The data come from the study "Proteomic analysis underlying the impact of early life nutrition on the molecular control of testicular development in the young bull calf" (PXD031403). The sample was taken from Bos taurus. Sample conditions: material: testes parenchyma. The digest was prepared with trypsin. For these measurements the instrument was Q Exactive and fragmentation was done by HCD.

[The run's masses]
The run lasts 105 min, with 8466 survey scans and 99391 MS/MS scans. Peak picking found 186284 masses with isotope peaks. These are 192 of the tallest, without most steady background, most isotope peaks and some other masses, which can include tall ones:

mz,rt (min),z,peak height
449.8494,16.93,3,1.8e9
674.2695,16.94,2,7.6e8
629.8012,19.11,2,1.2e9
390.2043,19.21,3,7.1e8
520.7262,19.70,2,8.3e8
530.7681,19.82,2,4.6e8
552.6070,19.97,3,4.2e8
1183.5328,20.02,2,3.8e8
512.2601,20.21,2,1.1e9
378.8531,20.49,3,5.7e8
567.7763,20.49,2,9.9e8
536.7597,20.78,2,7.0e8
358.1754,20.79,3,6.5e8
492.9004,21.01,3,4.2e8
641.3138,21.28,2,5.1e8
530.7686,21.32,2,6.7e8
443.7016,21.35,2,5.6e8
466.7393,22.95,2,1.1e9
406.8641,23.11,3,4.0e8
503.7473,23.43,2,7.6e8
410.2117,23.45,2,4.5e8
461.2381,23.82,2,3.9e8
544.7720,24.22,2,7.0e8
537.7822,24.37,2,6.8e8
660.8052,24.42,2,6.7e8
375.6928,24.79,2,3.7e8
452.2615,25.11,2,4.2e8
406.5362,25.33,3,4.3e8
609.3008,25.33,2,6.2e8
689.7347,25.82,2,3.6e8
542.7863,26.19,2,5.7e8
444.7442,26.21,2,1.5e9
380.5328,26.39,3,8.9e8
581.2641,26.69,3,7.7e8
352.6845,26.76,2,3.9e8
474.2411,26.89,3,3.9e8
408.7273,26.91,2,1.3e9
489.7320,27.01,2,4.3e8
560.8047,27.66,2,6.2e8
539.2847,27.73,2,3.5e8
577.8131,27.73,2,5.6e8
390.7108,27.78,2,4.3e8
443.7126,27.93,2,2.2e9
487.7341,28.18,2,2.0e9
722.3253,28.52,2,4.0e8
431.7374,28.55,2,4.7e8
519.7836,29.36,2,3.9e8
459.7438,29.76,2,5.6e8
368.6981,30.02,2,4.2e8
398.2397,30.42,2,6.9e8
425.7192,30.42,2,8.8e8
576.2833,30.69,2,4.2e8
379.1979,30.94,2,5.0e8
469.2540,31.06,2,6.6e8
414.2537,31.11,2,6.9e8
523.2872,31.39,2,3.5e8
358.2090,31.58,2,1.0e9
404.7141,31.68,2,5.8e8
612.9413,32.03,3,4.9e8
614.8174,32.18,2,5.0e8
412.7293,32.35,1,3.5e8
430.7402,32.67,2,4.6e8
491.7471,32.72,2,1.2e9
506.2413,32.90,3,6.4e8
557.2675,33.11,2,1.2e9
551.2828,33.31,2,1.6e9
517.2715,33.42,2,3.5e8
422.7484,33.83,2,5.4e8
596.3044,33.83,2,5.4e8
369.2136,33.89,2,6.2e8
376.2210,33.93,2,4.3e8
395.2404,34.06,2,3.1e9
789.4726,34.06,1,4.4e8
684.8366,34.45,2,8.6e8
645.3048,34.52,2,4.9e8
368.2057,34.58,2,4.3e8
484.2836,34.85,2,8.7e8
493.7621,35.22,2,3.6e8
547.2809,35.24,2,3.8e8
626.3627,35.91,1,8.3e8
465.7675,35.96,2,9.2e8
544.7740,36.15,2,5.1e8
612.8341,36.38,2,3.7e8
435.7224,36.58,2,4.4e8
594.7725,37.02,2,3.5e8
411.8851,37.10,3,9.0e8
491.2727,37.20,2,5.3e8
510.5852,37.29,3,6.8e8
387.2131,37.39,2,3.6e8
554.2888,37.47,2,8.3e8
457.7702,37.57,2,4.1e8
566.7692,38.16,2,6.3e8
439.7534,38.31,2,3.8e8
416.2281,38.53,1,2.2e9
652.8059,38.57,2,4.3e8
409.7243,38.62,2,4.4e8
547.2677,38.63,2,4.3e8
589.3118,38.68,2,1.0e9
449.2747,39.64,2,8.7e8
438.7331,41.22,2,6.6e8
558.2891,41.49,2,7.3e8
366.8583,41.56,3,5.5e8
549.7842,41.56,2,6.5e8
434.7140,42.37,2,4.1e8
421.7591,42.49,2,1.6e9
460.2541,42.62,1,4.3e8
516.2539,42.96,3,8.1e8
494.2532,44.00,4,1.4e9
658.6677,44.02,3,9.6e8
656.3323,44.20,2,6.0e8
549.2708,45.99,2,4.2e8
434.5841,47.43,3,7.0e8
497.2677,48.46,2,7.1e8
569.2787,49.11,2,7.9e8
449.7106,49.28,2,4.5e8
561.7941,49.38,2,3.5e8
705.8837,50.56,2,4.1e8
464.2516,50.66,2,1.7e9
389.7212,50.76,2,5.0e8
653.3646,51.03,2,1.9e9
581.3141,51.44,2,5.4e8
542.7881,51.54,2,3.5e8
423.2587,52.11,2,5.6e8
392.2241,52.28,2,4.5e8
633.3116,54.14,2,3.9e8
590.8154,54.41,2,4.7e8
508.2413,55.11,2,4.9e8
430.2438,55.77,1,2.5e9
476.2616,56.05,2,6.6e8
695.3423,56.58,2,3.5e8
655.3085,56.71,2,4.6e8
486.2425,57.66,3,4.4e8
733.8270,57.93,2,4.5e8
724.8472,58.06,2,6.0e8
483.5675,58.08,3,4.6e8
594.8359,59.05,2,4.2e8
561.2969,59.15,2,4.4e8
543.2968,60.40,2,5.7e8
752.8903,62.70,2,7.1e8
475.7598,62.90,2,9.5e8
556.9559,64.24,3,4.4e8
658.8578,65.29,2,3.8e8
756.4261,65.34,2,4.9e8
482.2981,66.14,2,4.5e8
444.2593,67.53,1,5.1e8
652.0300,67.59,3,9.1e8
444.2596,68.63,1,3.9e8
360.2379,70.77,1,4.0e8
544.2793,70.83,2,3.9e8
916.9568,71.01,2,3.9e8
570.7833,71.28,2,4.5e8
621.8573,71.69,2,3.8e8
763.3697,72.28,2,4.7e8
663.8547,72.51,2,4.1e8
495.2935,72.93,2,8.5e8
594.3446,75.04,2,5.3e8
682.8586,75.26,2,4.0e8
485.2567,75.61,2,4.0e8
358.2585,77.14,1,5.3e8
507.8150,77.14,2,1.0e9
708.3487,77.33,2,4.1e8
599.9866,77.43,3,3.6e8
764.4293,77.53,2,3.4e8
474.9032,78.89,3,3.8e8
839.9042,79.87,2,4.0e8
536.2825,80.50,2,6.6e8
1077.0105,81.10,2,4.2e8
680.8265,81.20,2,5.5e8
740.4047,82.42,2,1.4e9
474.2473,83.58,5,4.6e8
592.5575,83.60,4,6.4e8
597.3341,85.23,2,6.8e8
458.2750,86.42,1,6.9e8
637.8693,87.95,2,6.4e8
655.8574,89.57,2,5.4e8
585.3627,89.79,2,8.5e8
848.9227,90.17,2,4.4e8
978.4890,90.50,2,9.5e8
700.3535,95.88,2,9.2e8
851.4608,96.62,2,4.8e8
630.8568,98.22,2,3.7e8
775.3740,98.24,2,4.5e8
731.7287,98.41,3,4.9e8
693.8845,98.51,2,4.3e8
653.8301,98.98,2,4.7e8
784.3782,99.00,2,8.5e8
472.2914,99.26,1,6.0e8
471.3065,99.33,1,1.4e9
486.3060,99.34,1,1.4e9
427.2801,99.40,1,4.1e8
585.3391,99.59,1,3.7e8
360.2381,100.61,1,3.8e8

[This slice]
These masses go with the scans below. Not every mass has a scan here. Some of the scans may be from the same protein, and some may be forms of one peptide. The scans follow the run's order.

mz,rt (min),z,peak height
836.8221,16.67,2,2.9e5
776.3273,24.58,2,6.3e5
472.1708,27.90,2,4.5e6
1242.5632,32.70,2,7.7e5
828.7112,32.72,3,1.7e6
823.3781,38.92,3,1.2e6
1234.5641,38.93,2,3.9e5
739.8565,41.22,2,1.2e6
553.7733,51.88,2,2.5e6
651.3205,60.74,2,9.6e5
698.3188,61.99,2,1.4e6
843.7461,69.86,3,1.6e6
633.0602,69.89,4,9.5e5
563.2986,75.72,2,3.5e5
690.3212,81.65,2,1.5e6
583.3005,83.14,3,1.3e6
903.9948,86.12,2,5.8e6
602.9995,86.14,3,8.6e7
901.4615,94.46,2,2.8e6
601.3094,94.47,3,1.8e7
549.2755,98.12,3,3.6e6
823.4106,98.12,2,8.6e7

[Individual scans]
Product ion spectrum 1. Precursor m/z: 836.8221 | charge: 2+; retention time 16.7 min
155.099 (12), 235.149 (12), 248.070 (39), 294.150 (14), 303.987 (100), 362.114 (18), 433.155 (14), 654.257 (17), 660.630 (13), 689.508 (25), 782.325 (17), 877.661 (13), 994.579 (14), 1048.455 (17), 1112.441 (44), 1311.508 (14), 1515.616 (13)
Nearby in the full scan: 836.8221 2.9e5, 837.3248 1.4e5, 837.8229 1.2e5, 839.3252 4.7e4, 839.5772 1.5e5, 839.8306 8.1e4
Possible identities:
#1 SC(cam)NAQSDQGAMNDM(ox)K: very high
Source protein: Reversion-inducing cysteine-rich protein with Kazal motifs (RECK, E1BCI6)
Peak annotations:
248.07 → b2
294.15 → y2
362.11 → b3
433.16 → b4
654.26 → y5
782.33 → y7
1112.44 → y10
1311.51 → y12

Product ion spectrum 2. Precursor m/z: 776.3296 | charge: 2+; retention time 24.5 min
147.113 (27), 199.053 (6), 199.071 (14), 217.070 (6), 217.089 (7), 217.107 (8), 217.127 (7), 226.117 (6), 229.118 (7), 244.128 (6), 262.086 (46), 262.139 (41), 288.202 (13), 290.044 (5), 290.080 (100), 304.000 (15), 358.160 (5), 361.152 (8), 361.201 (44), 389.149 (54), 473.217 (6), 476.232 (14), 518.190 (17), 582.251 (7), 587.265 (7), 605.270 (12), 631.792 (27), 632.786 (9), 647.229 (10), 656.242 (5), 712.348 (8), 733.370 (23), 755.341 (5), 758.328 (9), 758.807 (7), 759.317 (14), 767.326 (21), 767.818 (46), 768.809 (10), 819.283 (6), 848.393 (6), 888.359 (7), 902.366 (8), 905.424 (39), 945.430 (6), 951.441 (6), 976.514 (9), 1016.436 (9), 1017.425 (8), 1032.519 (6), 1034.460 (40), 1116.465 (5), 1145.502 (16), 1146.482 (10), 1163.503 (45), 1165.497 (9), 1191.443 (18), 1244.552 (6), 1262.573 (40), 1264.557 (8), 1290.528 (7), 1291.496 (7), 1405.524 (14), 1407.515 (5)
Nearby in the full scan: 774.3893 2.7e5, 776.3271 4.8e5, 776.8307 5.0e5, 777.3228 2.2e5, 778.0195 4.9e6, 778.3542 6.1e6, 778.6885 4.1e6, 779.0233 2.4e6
Possible identities:
#1 C(cam)EVEEGDKEDVDK: very high
Source protein: Aldehyde dehydrogenase 1A1 (ALDH1A1, P48644)
Peak annotations:
147.11 → y1
229.12 → internal-EV
244.13 → y2-H2O
262.09 → a2
262.14 → y2
290.08 → b2
358.16 → internal-EVE
361.15 → a3
361.20 → y3
389.15 → b3
476.23 → y4
518.19 → b4
582.25 → y10^2
587.27 → y5-H2O
605.27 → y5
631.79 → y11^2
647.23 → b5
733.37 → y6
767.33 → precursor-H2O^2
767.82 → precursor-NH3^2
819.28 → b7
848.39 → y7
905.42 → y8
1016.44 → y9-H2O
1017.43 → y9-NH3
1034.46 → y9
1145.50 → y10-H2O
1146.48 → y10-NH3
1163.50 → y10
1191.44 → b10
1244.55 → y11-H2O
1262.57 → y11
1290.53 → b11
1405.52 → b12

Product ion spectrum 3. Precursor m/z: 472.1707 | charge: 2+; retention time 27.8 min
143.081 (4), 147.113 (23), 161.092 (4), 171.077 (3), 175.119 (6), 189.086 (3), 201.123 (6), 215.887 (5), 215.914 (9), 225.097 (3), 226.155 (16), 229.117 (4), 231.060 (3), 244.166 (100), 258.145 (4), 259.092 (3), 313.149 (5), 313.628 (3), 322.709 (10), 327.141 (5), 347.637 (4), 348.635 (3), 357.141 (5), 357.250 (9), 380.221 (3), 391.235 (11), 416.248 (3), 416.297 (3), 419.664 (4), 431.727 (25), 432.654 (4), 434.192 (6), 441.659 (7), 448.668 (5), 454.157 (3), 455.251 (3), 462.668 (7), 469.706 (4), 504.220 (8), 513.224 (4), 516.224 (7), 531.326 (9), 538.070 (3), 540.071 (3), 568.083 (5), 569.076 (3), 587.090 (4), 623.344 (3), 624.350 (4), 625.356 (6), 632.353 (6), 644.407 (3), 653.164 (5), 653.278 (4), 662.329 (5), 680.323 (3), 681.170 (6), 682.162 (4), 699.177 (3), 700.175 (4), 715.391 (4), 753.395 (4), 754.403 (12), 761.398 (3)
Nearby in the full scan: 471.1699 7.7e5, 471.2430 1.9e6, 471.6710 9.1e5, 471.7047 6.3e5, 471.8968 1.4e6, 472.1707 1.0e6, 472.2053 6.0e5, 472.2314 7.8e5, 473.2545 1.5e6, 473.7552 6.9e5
Possible identities: unidentified

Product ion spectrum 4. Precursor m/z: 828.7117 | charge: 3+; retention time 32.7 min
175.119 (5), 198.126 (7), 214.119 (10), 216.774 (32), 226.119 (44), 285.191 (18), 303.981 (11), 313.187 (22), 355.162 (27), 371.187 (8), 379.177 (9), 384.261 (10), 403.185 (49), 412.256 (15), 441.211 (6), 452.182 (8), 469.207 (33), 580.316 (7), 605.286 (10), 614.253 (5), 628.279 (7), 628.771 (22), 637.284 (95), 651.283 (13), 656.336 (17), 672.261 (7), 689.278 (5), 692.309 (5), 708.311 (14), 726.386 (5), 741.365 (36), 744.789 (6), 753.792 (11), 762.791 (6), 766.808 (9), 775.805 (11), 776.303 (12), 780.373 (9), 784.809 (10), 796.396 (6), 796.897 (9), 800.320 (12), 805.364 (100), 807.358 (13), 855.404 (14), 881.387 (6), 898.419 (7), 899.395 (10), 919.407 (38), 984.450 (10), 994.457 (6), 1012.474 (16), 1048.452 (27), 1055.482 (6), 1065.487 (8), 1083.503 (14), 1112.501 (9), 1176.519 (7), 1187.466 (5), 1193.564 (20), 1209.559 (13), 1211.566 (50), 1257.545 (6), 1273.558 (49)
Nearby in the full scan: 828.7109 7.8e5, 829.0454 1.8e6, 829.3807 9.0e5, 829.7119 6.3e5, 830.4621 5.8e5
Possible identities:
#1 GVGVVGEQGDGGAQPQENPGGSQGM(ox)R: very high
Source protein: Fetal and adult testis-expressed transcript protein homolog (FATE1, Q95LA0)
Peak annotations:
175.12 → y1
198.13 → internal-QP-CO
214.12 → b3
226.12 → internal-QP
285.19 → a4
313.19 → b4
355.16 → internal-PQE
371.19 → y8-CH4SO^2
379.18 → y3
384.26 → a5
403.19 → y8^2
412.26 → b5
469.21 → internal-PQEN
580.32 → b7-H2O
605.29 → y12-CH4SO^2
628.28 → y12-H2O^2
628.77 → y12-NH3^2
637.28 → y12^2
651.28 → y6
692.31 → y13-H2O^2
708.31 → y7
726.39 → b8
741.37 → y8-CH4SO
805.36 → y8
855.40 → y9-CH4SO
898.42 → b10
919.41 → y9
984.45 → y10-CH4SO
994.46 → b12-H2O
1012.47 → b12
1048.45 → y10
1065.49 → b13-H2O
1083.50 → b13
1176.52 → y11
1193.56 → b14-H2O
1209.56 → y12-CH4SO
1211.57 → b14
1273.56 → y12

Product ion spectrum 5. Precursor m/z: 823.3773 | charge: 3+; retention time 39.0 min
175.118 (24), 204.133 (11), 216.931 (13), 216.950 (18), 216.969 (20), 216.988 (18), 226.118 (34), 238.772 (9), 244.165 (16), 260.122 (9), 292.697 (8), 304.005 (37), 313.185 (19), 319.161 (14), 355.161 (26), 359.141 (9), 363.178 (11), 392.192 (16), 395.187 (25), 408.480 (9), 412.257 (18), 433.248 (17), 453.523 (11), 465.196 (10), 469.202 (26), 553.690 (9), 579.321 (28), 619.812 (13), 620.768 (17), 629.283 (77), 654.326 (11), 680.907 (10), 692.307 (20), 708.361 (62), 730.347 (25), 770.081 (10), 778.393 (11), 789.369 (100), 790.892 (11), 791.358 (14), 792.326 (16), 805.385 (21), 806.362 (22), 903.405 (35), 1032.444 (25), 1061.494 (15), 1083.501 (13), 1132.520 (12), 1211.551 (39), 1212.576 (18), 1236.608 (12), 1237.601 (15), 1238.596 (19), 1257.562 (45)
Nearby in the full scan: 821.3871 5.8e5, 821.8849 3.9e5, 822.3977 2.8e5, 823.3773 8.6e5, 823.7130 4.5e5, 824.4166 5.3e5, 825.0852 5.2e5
Relative to scan 4, this peptide measures about 16.00 Da lighter. Shared peaks include scan 4's b4, b5, b13, b14 and y1. Moved by the same mass, divided by the ion's charge: scan 4's y3 to 363.18, y7 to 692.31, y8 to 789.37, y8^2 to 395.19, y9 to 903.41.
Possible identities:
#1 GVGVVGEQGDGGAQPQENPGGSQGMR: high
Source protein: Fetal and adult testis-expressed transcript protein homolog (FATE1, Q95LA0)
Peak annotations:
175.12 → y1
226.12 → internal-QP
313.19 → b4
355.16 → internal-PQE
363.18 → y3
395.19 → y8^2
412.26 → b5
469.20 → internal-PQEN
620.77 → y12-NH3^2
629.28 → y12^2
692.31 → y7
708.36 → b8-H2O
789.37 → y8
903.41 → y9
1032.44 → y10
1083.50 → b13
1211.55 → b14
1257.56 → y12

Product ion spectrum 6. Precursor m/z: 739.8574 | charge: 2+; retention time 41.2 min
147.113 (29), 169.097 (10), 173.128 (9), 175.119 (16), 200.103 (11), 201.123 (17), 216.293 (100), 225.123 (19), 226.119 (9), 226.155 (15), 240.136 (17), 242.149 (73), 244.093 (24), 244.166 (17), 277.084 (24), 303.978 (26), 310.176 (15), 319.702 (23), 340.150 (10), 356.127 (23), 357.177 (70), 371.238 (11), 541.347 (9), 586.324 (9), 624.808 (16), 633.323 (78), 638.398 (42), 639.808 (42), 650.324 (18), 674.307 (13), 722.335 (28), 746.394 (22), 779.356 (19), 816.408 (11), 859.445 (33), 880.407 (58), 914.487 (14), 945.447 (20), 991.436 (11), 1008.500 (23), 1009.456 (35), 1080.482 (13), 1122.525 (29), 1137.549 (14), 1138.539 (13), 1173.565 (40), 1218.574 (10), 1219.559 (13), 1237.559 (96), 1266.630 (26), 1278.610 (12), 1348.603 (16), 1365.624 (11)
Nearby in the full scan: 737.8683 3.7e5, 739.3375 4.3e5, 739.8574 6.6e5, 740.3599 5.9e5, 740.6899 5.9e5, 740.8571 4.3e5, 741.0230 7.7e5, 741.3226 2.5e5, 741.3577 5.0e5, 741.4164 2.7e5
Possible identities:
#1 IQDLETENM(ox)ELK: very high
Source protein: PTB domain-containing engulfment adapter protein 1 (A0AAA9TVE3)
Peak annotations:
147.11 → y1
225.12 → b2-NH3
242.15 → b2
340.15 → b3-NH3
357.18 → b3
650.32 → y5
674.31 → y11-H2O^2
779.36 → y6
816.41 → y7-CH4SO
880.41 → y7
945.45 → y8-CH4SO
991.44 → y8-H2O
1009.46 → y8
1122.53 → y9
1173.57 → y10-CH4SO
1219.56 → y10-H2O
1237.56 → y10
1348.60 → y11-NH3
1365.62 → y11
Looks chimeric with: EPM(ox)EPEPKPEGSEEPAVPVR, 3+, precursor 740.69. Ions: y1 175.12, y3 371.24, y5 541.35, y6 638.40, y12 1266.63

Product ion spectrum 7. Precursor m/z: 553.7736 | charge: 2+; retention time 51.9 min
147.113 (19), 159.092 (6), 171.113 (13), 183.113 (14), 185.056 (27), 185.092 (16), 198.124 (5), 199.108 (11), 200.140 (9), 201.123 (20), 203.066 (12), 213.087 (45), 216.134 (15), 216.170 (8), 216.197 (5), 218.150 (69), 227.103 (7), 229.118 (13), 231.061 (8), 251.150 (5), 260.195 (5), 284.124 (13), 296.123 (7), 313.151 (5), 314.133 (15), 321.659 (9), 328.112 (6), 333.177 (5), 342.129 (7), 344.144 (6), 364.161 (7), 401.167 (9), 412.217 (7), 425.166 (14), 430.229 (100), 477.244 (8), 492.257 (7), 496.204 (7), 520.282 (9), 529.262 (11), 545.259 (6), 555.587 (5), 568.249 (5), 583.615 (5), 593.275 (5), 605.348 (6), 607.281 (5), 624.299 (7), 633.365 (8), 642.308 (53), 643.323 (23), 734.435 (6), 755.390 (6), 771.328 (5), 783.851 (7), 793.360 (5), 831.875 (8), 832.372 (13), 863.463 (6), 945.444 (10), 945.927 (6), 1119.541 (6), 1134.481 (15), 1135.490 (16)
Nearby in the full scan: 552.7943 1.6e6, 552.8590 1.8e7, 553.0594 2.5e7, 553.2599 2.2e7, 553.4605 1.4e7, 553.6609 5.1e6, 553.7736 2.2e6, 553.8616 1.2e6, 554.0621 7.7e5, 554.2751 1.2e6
Possible identities:
#1 ENETLMELK: high
Source protein: Tropomodulin 3 (TMOD3, A0AAA9RRS3)
Peak annotations:
147.11 → y1
260.20 → y2
520.28 → y4
545.26 → precursor-NH3^2
633.37 → y5
863.46 → y7

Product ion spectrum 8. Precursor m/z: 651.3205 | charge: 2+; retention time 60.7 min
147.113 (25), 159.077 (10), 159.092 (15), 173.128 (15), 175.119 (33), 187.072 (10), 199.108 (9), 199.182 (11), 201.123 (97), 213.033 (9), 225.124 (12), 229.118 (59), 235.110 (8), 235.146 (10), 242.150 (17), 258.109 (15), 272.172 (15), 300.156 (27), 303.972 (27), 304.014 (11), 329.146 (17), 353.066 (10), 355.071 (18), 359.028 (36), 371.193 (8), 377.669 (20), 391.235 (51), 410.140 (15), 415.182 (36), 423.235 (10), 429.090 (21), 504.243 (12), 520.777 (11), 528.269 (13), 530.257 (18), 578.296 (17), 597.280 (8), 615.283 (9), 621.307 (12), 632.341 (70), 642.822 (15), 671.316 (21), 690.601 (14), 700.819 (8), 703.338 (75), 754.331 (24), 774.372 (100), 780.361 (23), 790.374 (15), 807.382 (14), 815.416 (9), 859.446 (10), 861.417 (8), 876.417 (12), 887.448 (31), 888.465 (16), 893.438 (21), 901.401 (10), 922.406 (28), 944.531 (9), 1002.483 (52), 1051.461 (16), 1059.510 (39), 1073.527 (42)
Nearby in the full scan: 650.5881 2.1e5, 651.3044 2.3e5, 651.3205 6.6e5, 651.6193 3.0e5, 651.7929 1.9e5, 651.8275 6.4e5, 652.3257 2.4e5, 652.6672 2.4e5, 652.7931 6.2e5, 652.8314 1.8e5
Possible identities:
#1 DLADLAAQEAER: very high
Source protein: Methylthioribose-1-phosphate isomerase (MRI1, Q2NL31)
Peak annotations:
159.08 → internal-AD-CO
175.12 → y1
187.07 → internal-AD
201.12 → a2
229.12 → b2
258.11 → internal-QE
300.16 → b3
329.15 → internal-AQE
371.19 → internal-ADLA
415.18 → b4
504.24 → y4
528.27 → b5
615.28 → y5-NH3
703.34 → y6
774.37 → y7
887.45 → y8
1002.48 → y9
1073.53 → y10

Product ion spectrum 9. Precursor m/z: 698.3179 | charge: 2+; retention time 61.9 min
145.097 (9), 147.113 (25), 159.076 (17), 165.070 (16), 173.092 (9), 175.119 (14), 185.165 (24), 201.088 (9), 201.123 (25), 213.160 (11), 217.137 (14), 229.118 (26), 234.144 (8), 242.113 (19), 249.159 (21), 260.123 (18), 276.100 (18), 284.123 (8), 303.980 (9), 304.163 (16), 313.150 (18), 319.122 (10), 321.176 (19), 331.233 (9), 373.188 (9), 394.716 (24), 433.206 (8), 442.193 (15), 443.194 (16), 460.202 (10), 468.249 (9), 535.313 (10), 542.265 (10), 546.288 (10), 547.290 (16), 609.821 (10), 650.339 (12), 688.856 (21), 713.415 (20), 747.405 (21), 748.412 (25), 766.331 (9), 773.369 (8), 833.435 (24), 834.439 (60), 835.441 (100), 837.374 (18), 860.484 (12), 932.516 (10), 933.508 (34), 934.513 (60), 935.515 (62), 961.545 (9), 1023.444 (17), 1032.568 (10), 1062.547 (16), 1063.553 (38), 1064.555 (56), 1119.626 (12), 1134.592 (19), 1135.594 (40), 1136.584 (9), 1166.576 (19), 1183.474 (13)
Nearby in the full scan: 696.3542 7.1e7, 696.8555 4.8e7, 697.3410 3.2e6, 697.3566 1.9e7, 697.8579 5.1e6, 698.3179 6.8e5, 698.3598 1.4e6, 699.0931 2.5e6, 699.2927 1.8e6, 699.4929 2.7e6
Possible identities:
#1 VIC(cam)WAEDM(ox)LDK: high
Source protein: Methylthioribose-1-phosphate isomerase (MRI1, Q2NL31)
Peak annotations:
147.11 → y1
185.17 → a2
213.16 → b2
373.19 → b3
766.33 → y6
773.37 → y7-CH4SO
837.37 → y7
1023.44 → y8
1183.47 → y9

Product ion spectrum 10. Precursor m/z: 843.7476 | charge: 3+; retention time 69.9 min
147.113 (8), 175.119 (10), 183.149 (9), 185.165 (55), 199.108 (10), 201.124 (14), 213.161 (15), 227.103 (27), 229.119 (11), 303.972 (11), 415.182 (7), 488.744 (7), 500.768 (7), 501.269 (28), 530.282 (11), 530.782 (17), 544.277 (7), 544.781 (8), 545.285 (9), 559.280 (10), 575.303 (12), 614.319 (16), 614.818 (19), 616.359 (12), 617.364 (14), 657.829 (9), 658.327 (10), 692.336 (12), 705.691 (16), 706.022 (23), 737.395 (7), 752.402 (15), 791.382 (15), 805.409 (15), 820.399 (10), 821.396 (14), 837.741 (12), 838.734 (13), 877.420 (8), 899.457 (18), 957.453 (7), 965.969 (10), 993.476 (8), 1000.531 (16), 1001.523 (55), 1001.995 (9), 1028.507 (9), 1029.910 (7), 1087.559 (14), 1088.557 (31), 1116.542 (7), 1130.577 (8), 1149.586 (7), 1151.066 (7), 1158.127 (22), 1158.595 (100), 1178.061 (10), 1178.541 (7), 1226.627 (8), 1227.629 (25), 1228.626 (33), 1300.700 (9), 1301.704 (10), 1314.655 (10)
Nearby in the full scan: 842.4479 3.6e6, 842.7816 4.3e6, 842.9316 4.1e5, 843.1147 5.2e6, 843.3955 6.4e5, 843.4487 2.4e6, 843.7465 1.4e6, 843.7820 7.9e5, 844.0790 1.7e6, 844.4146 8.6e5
Relative to scan 8, the neutral mass is about 1227.59 Da heavier. Recurring here: that scan's b2, b4 and y1.
Possible identities:
#1 DLADLAAQEAEREGATEEAVRER: high
Source protein: Methylthioribose-1-phosphate isomerase (MRI1, Q2NL31)
Peak annotations:
175.12 → y1
201.12 → a2
229.12 → b2
415.18 → b4
530.78 → y9^2
559.28 → y10^2
805.41 → y22^3
821.40 → b16^2
837.74 → precursor-H2O^3
957.45 → y17-NH3^2
965.97 → y17^2
1151.07 → y21^2
1178.06 → b22^2

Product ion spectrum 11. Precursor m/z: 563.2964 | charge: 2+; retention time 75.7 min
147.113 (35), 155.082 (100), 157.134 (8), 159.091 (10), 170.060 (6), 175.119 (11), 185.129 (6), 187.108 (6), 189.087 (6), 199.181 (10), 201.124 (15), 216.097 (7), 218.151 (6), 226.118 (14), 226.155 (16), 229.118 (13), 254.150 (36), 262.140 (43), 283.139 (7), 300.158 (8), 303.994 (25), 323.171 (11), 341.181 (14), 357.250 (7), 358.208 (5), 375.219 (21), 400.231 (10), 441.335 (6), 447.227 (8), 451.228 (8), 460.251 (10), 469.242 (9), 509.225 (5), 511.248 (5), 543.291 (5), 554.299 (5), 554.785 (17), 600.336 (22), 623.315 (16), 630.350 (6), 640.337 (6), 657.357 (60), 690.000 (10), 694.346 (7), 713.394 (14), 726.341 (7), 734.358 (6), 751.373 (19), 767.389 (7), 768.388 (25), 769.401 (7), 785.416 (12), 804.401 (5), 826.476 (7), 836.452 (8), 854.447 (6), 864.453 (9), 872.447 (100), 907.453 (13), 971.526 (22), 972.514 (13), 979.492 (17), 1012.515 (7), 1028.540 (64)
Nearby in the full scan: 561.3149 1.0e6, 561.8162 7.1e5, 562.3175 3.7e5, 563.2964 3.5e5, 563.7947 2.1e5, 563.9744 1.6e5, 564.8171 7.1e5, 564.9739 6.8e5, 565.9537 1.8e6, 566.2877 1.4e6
Possible identities:
#1 PGVSQGPQIDK: very high
Source protein: Aldehyde dehydrogenase 1A1 (ALDH1A1, P48644)
Peak annotations:
147.11 → y1
155.08 → b2
187.11 → internal-VS
201.12 → internal-ID-CO
216.10 → internal-SQ
226.12 → internal-PQ
226.16 → a3
229.12 → internal-ID
254.15 → b3
262.14 → y2
283.14 → internal-QGP
323.17 → b4-H2O
341.18 → b4
451.23 → b5-H2O
469.24 → b5
554.30 → precursor-H2O^2
554.79 → precursor-NH3^2
600.34 → y5
623.32 → b7
640.34 → y6-NH3
657.36 → y6
751.37 → b8
768.39 → y7-NH3
785.42 → y7
864.45 → b9
872.45 → y8
979.49 → b10
1028.54 → y10

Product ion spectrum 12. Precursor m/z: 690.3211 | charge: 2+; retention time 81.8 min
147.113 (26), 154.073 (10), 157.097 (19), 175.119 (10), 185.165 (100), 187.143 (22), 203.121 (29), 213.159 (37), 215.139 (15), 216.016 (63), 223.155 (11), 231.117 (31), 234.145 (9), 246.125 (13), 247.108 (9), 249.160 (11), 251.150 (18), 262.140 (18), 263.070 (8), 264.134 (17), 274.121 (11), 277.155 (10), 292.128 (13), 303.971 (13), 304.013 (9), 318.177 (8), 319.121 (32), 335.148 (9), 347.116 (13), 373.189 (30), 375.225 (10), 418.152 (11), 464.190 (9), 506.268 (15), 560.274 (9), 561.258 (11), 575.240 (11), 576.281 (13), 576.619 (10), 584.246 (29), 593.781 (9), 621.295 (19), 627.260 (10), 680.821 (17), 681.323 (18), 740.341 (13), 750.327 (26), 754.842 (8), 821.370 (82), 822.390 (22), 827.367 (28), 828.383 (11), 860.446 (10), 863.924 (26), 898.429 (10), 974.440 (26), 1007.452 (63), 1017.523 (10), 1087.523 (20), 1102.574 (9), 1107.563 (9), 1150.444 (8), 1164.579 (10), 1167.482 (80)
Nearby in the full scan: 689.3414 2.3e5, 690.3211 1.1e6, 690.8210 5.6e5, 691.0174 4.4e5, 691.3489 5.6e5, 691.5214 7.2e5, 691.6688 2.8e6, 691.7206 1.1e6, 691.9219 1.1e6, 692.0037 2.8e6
Relative to scan 9, this peptide measures about 15.99 Da lighter. The peaks in common include scan 9's b2, b3 and y1. Shifted by that mass: scan 9's y6 to 750.33, y7 to 821.37, y8 to 1007.45, y9 to 1167.48.
Possible identities:
#1 VIC(cam)WAEDMLDK: very high
Source protein: Methylthioribose-1-phosphate isomerase (MRI1, Q2NL31)
Peak annotations:
147.11 → y1
185.17 → a2
213.16 → b2
262.14 → y2
274.12 → internal-IC(cam)
319.12 → internal-C(cam)W-CO
347.12 → internal-C(cam)W
373.19 → b3
375.23 → y3
418.15 → internal-C(cam)WA
506.27 → y4
575.24 → y9-H2O^2
584.25 → y9^2
621.30 → y5
681.32 → precursor-H2O^2
750.33 → y6
821.37 → y7
1007.45 → y8
1150.44 → y9-NH3
1167.48 → y9

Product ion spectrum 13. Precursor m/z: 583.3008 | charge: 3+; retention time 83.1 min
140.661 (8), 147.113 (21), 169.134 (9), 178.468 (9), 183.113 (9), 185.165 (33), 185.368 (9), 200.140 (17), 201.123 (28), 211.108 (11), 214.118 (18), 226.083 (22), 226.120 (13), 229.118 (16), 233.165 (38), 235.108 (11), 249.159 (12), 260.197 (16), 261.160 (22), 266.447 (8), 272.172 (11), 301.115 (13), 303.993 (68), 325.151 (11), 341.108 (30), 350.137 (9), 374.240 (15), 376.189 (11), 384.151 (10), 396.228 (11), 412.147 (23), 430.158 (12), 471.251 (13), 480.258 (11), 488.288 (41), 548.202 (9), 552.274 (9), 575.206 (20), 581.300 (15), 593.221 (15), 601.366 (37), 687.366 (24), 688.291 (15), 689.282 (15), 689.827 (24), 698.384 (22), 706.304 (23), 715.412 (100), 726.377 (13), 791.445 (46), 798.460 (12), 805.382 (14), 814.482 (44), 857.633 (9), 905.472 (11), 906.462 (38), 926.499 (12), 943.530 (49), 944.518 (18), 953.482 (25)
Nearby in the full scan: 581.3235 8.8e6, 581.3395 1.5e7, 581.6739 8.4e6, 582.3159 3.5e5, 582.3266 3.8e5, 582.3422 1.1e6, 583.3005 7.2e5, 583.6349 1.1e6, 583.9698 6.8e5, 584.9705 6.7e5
Possible identities:
#1 ENDAYLVEVNLNNIK: very high
Source protein: Tropomodulin 3 (TMOD3, A0AAA9RRS3)
Peak annotations:
147.11 → y1
201.12 → internal-VE-CO
211.11 → internal-VE-H2O
214.12 → internal-VN
226.08 → b2-H2O
229.12 → internal-VE
235.11 → internal-AY
260.20 → y2
301.12 → internal-NDA
341.11 → b3-H2O
350.14 → internal-DAY
374.24 → y3
412.15 → b4-H2O
430.16 → b4
471.25 → y4-NH3
488.29 → y4
575.21 → b5-H2O
593.22 → b5
601.37 → y5
688.29 → b6-H2O
689.28 → b6-NH3
698.38 → y6-NH3
706.30 → b6
715.41 → y6
805.38 → b7
814.48 → y7
926.50 → y8-NH3
943.53 → y8

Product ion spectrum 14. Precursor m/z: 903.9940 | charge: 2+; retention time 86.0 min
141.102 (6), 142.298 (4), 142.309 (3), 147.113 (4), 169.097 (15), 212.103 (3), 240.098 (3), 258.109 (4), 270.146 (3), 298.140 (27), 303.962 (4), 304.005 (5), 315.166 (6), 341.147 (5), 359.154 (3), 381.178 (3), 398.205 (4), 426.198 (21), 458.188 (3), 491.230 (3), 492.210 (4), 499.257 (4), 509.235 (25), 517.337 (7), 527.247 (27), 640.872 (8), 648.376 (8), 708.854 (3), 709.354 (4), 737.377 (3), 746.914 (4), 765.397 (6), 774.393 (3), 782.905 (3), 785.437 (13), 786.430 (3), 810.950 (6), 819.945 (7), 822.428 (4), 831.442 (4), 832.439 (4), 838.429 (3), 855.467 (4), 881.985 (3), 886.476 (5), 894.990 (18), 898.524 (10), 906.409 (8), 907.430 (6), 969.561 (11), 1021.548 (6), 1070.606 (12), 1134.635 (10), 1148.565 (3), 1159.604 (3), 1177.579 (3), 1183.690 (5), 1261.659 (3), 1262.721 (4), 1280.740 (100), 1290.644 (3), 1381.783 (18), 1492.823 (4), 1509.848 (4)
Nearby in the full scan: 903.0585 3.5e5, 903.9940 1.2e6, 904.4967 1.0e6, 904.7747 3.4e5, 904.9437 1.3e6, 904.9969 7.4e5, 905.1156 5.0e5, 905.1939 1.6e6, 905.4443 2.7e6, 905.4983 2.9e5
Possible identities:
#1 PAEQTPLTALHMGSLIK: very high
Source protein: Aldehyde dehydrogenase 1A1 (ALDH1A1, P48644)
Peak annotations:
141.10 → a2
147.11 → y1
169.10 → b2
240.10 → internal-EQ-H2O
258.11 → internal-EQ
270.15 → a3
298.14 → b3
341.15 → internal-EQT-H2O
359.15 → internal-EQT
398.21 → a4
426.20 → b4
509.24 → b5-H2O
517.34 → y5
527.25 → b5
640.87 → y12^2
648.38 → y6
708.85 → b14-H2O^2
709.35 → b14-NH3^2
737.38 → b7
746.91 → y14-NH3^2
765.40 → b15-H2O^2
774.39 → b15^2
785.44 → y7
810.95 → y15-H2O^2
819.95 → y15^2
822.43 → b16-NH3^2
838.43 → b8
855.47 → y16^2
894.99 → precursor-H2O^2
898.52 → y8
969.56 → y9
1070.61 → y10
1159.60 → b11
1183.69 → y11
1262.72 → y12-H2O
1280.74 → y12
1290.64 → b12
1381.78 → y13
1492.82 → y14-NH3
1509.85 → y14

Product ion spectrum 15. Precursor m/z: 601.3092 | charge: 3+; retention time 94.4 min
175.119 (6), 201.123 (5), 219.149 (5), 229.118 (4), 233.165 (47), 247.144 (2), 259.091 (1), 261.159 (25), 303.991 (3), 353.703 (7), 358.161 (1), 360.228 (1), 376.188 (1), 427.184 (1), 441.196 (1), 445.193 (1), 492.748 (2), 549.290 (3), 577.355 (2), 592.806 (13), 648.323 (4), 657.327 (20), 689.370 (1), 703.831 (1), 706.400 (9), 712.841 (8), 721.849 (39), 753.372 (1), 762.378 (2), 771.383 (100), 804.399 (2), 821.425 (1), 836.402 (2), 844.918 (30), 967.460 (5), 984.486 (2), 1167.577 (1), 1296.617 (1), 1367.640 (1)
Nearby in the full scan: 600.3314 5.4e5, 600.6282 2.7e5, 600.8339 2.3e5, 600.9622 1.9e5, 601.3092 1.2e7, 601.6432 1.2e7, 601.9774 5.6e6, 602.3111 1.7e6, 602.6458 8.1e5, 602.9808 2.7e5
Possible identities:
#1 LFVEESIYDEFVRR: very high
Source protein: Aldehyde dehydrogenase 1A1 (ALDH1A1, P48644)
Peak annotations:
175.12 → y1
201.12 → internal-SI
219.15 → internal-FV-CO
229.12 → internal-VE
233.17 → a2
247.14 → internal-FV
259.09 → internal-EE
261.16 → b2
353.70 → y5^2
358.16 → internal-VEE
360.23 → b3
376.19 → internal-FVE
445.19 → internal-VEES
492.75 → y7^2
549.29 → y8^2
577.36 → y4
592.81 → y9^2
648.32 → y10-H2O^2
657.33 → y10^2
689.37 → y5-NH3
706.40 → y5
712.84 → y11-H2O^2
721.85 → y11^2
762.38 → y12-H2O^2
771.38 → y12^2
804.40 → y6-NH3
821.43 → y6
836.40 → y13-NH3^2
844.92 → y13^2
967.46 → y7-NH3
984.49 → y7
1167.58 → y9-NH3
1296.62 → y10-NH3

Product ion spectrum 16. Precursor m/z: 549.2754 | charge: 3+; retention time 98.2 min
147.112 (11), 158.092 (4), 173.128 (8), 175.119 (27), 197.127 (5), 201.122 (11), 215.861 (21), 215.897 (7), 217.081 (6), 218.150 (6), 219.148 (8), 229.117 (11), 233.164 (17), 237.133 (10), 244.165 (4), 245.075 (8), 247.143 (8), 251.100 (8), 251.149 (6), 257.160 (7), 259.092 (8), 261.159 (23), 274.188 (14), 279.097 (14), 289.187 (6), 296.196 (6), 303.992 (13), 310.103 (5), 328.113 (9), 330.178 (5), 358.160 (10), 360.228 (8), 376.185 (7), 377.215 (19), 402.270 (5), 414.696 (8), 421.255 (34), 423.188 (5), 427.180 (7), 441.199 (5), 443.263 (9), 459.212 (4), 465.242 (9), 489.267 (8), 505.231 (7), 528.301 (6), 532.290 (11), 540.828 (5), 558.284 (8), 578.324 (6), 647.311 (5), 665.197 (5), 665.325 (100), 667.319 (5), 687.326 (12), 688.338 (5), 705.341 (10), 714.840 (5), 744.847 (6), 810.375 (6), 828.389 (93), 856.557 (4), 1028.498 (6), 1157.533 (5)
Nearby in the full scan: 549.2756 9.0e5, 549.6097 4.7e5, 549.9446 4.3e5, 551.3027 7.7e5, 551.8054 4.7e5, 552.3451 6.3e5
Compared with scan 15, the neutral mass is about 156.10 Da lighter. Recurring here: scan 15's b2, b3 and y1. Moved by the same mass, divided by the ion's charge: scan 15's y4 to 421.26 (y3 here), y6 to 665.33 (y5 here), y7 to 828.39 (y6 here), y7^2 to 414.70 (y6^2 here).
Possible identities:
#1 LFVEESIYDEFVR: very high
Source protein: Aldehyde dehydrogenase 1A1 (ALDH1A1, P48644)
Peak annotations:
158.09 → y1-NH3
173.13 → internal-SI-CO
175.12 → y1
201.12 → internal-SI
217.08 → internal-ES
219.15 → internal-FV-CO
229.12 → internal-VE
233.16 → a2
245.08 → internal-DE
247.14 → internal-FV
251.10 → internal-YD-CO
257.16 → y2-NH3
259.09 → internal-EE
261.16 → b2
274.19 → y2
279.10 → internal-YD
358.16 → internal-VEE
360.23 → b3
376.19 → internal-FVE
414.70 → y6^2
421.26 → y3
489.27 → b4
505.23 → internal-FVEE
532.29 → y4-H2O
647.31 → y5-H2O
665.33 → y5
687.33 → b6-H2O
705.34 → b6
810.38 → y6-H2O
828.39 → y6
1028.50 → y8
1157.53 → y9

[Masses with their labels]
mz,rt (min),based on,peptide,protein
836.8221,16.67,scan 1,SC(cam)NAQSDQGAMNDM(ox)K,RECK
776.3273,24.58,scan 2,C(cam)EVEEGDKEDVDK,ALDH1A1
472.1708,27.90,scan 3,unknown,-
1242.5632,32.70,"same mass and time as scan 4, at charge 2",GVGVVGEQGDGGAQPQENPGGSQGM(ox)R,FATE1
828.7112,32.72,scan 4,GVGVVGEQGDGGAQPQENPGGSQGM(ox)R,FATE1
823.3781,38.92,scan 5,GVGVVGEQGDGGAQPQENPGGSQGMR,FATE1
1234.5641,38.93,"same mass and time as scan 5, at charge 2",GVGVVGEQGDGGAQPQENPGGSQGMR,FATE1
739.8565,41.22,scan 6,IQDLETENM(ox)ELK,PTB domain-containing engulfment adapter protein 1 (A0AAA9TVE3)
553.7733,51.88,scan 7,ENETLMELK,TMOD3
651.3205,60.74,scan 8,DLADLAAQEAER,MRI1
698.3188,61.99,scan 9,VIC(cam)WAEDM(ox)LDK,MRI1
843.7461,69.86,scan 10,DLADLAAQEAEREGATEEAVRER,MRI1
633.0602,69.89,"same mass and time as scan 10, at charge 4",DLADLAAQEAEREGATEEAVRER,MRI1
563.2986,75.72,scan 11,PGVSQGPQIDK,ALDH1A1
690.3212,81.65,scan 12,VIC(cam)WAEDMLDK,MRI1
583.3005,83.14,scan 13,ENDAYLVEVNLNNIK,TMOD3
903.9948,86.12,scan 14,PAEQTPLTALHMGSLIK,ALDH1A1
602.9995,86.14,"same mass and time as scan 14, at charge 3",PAEQTPLTALHMGSLIK,ALDH1A1
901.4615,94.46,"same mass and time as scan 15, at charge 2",LFVEESIYDEFVRR,ALDH1A1
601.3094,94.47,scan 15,LFVEESIYDEFVRR,ALDH1A1
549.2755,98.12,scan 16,LFVEESIYDEFVR,ALDH1A1
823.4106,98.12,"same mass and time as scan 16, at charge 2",LFVEESIYDEFVR,ALDH1A1

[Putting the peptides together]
- Scans 2, 11, 14, 15 and 16: 5 peptides of Aldehyde dehydrogenase 1A1 (ALDH1A1, P48644). These scans cover residues 50-62, 194-210, 309-322 and 338-348 of its 501 residues.
- Scans 7 and 13: 2 peptides of Tropomodulin 3 (TMOD3, A0AAA9RRS3). These scans cover residues 195-209 and 281-289 of its 389 residues.
- Scans 8, 9, 10 and 12: 3 peptides of Methylthioribose-1-phosphate isomerase (MRI1, Q2NL31). These scans cover residues 102-135 of its 358 residues.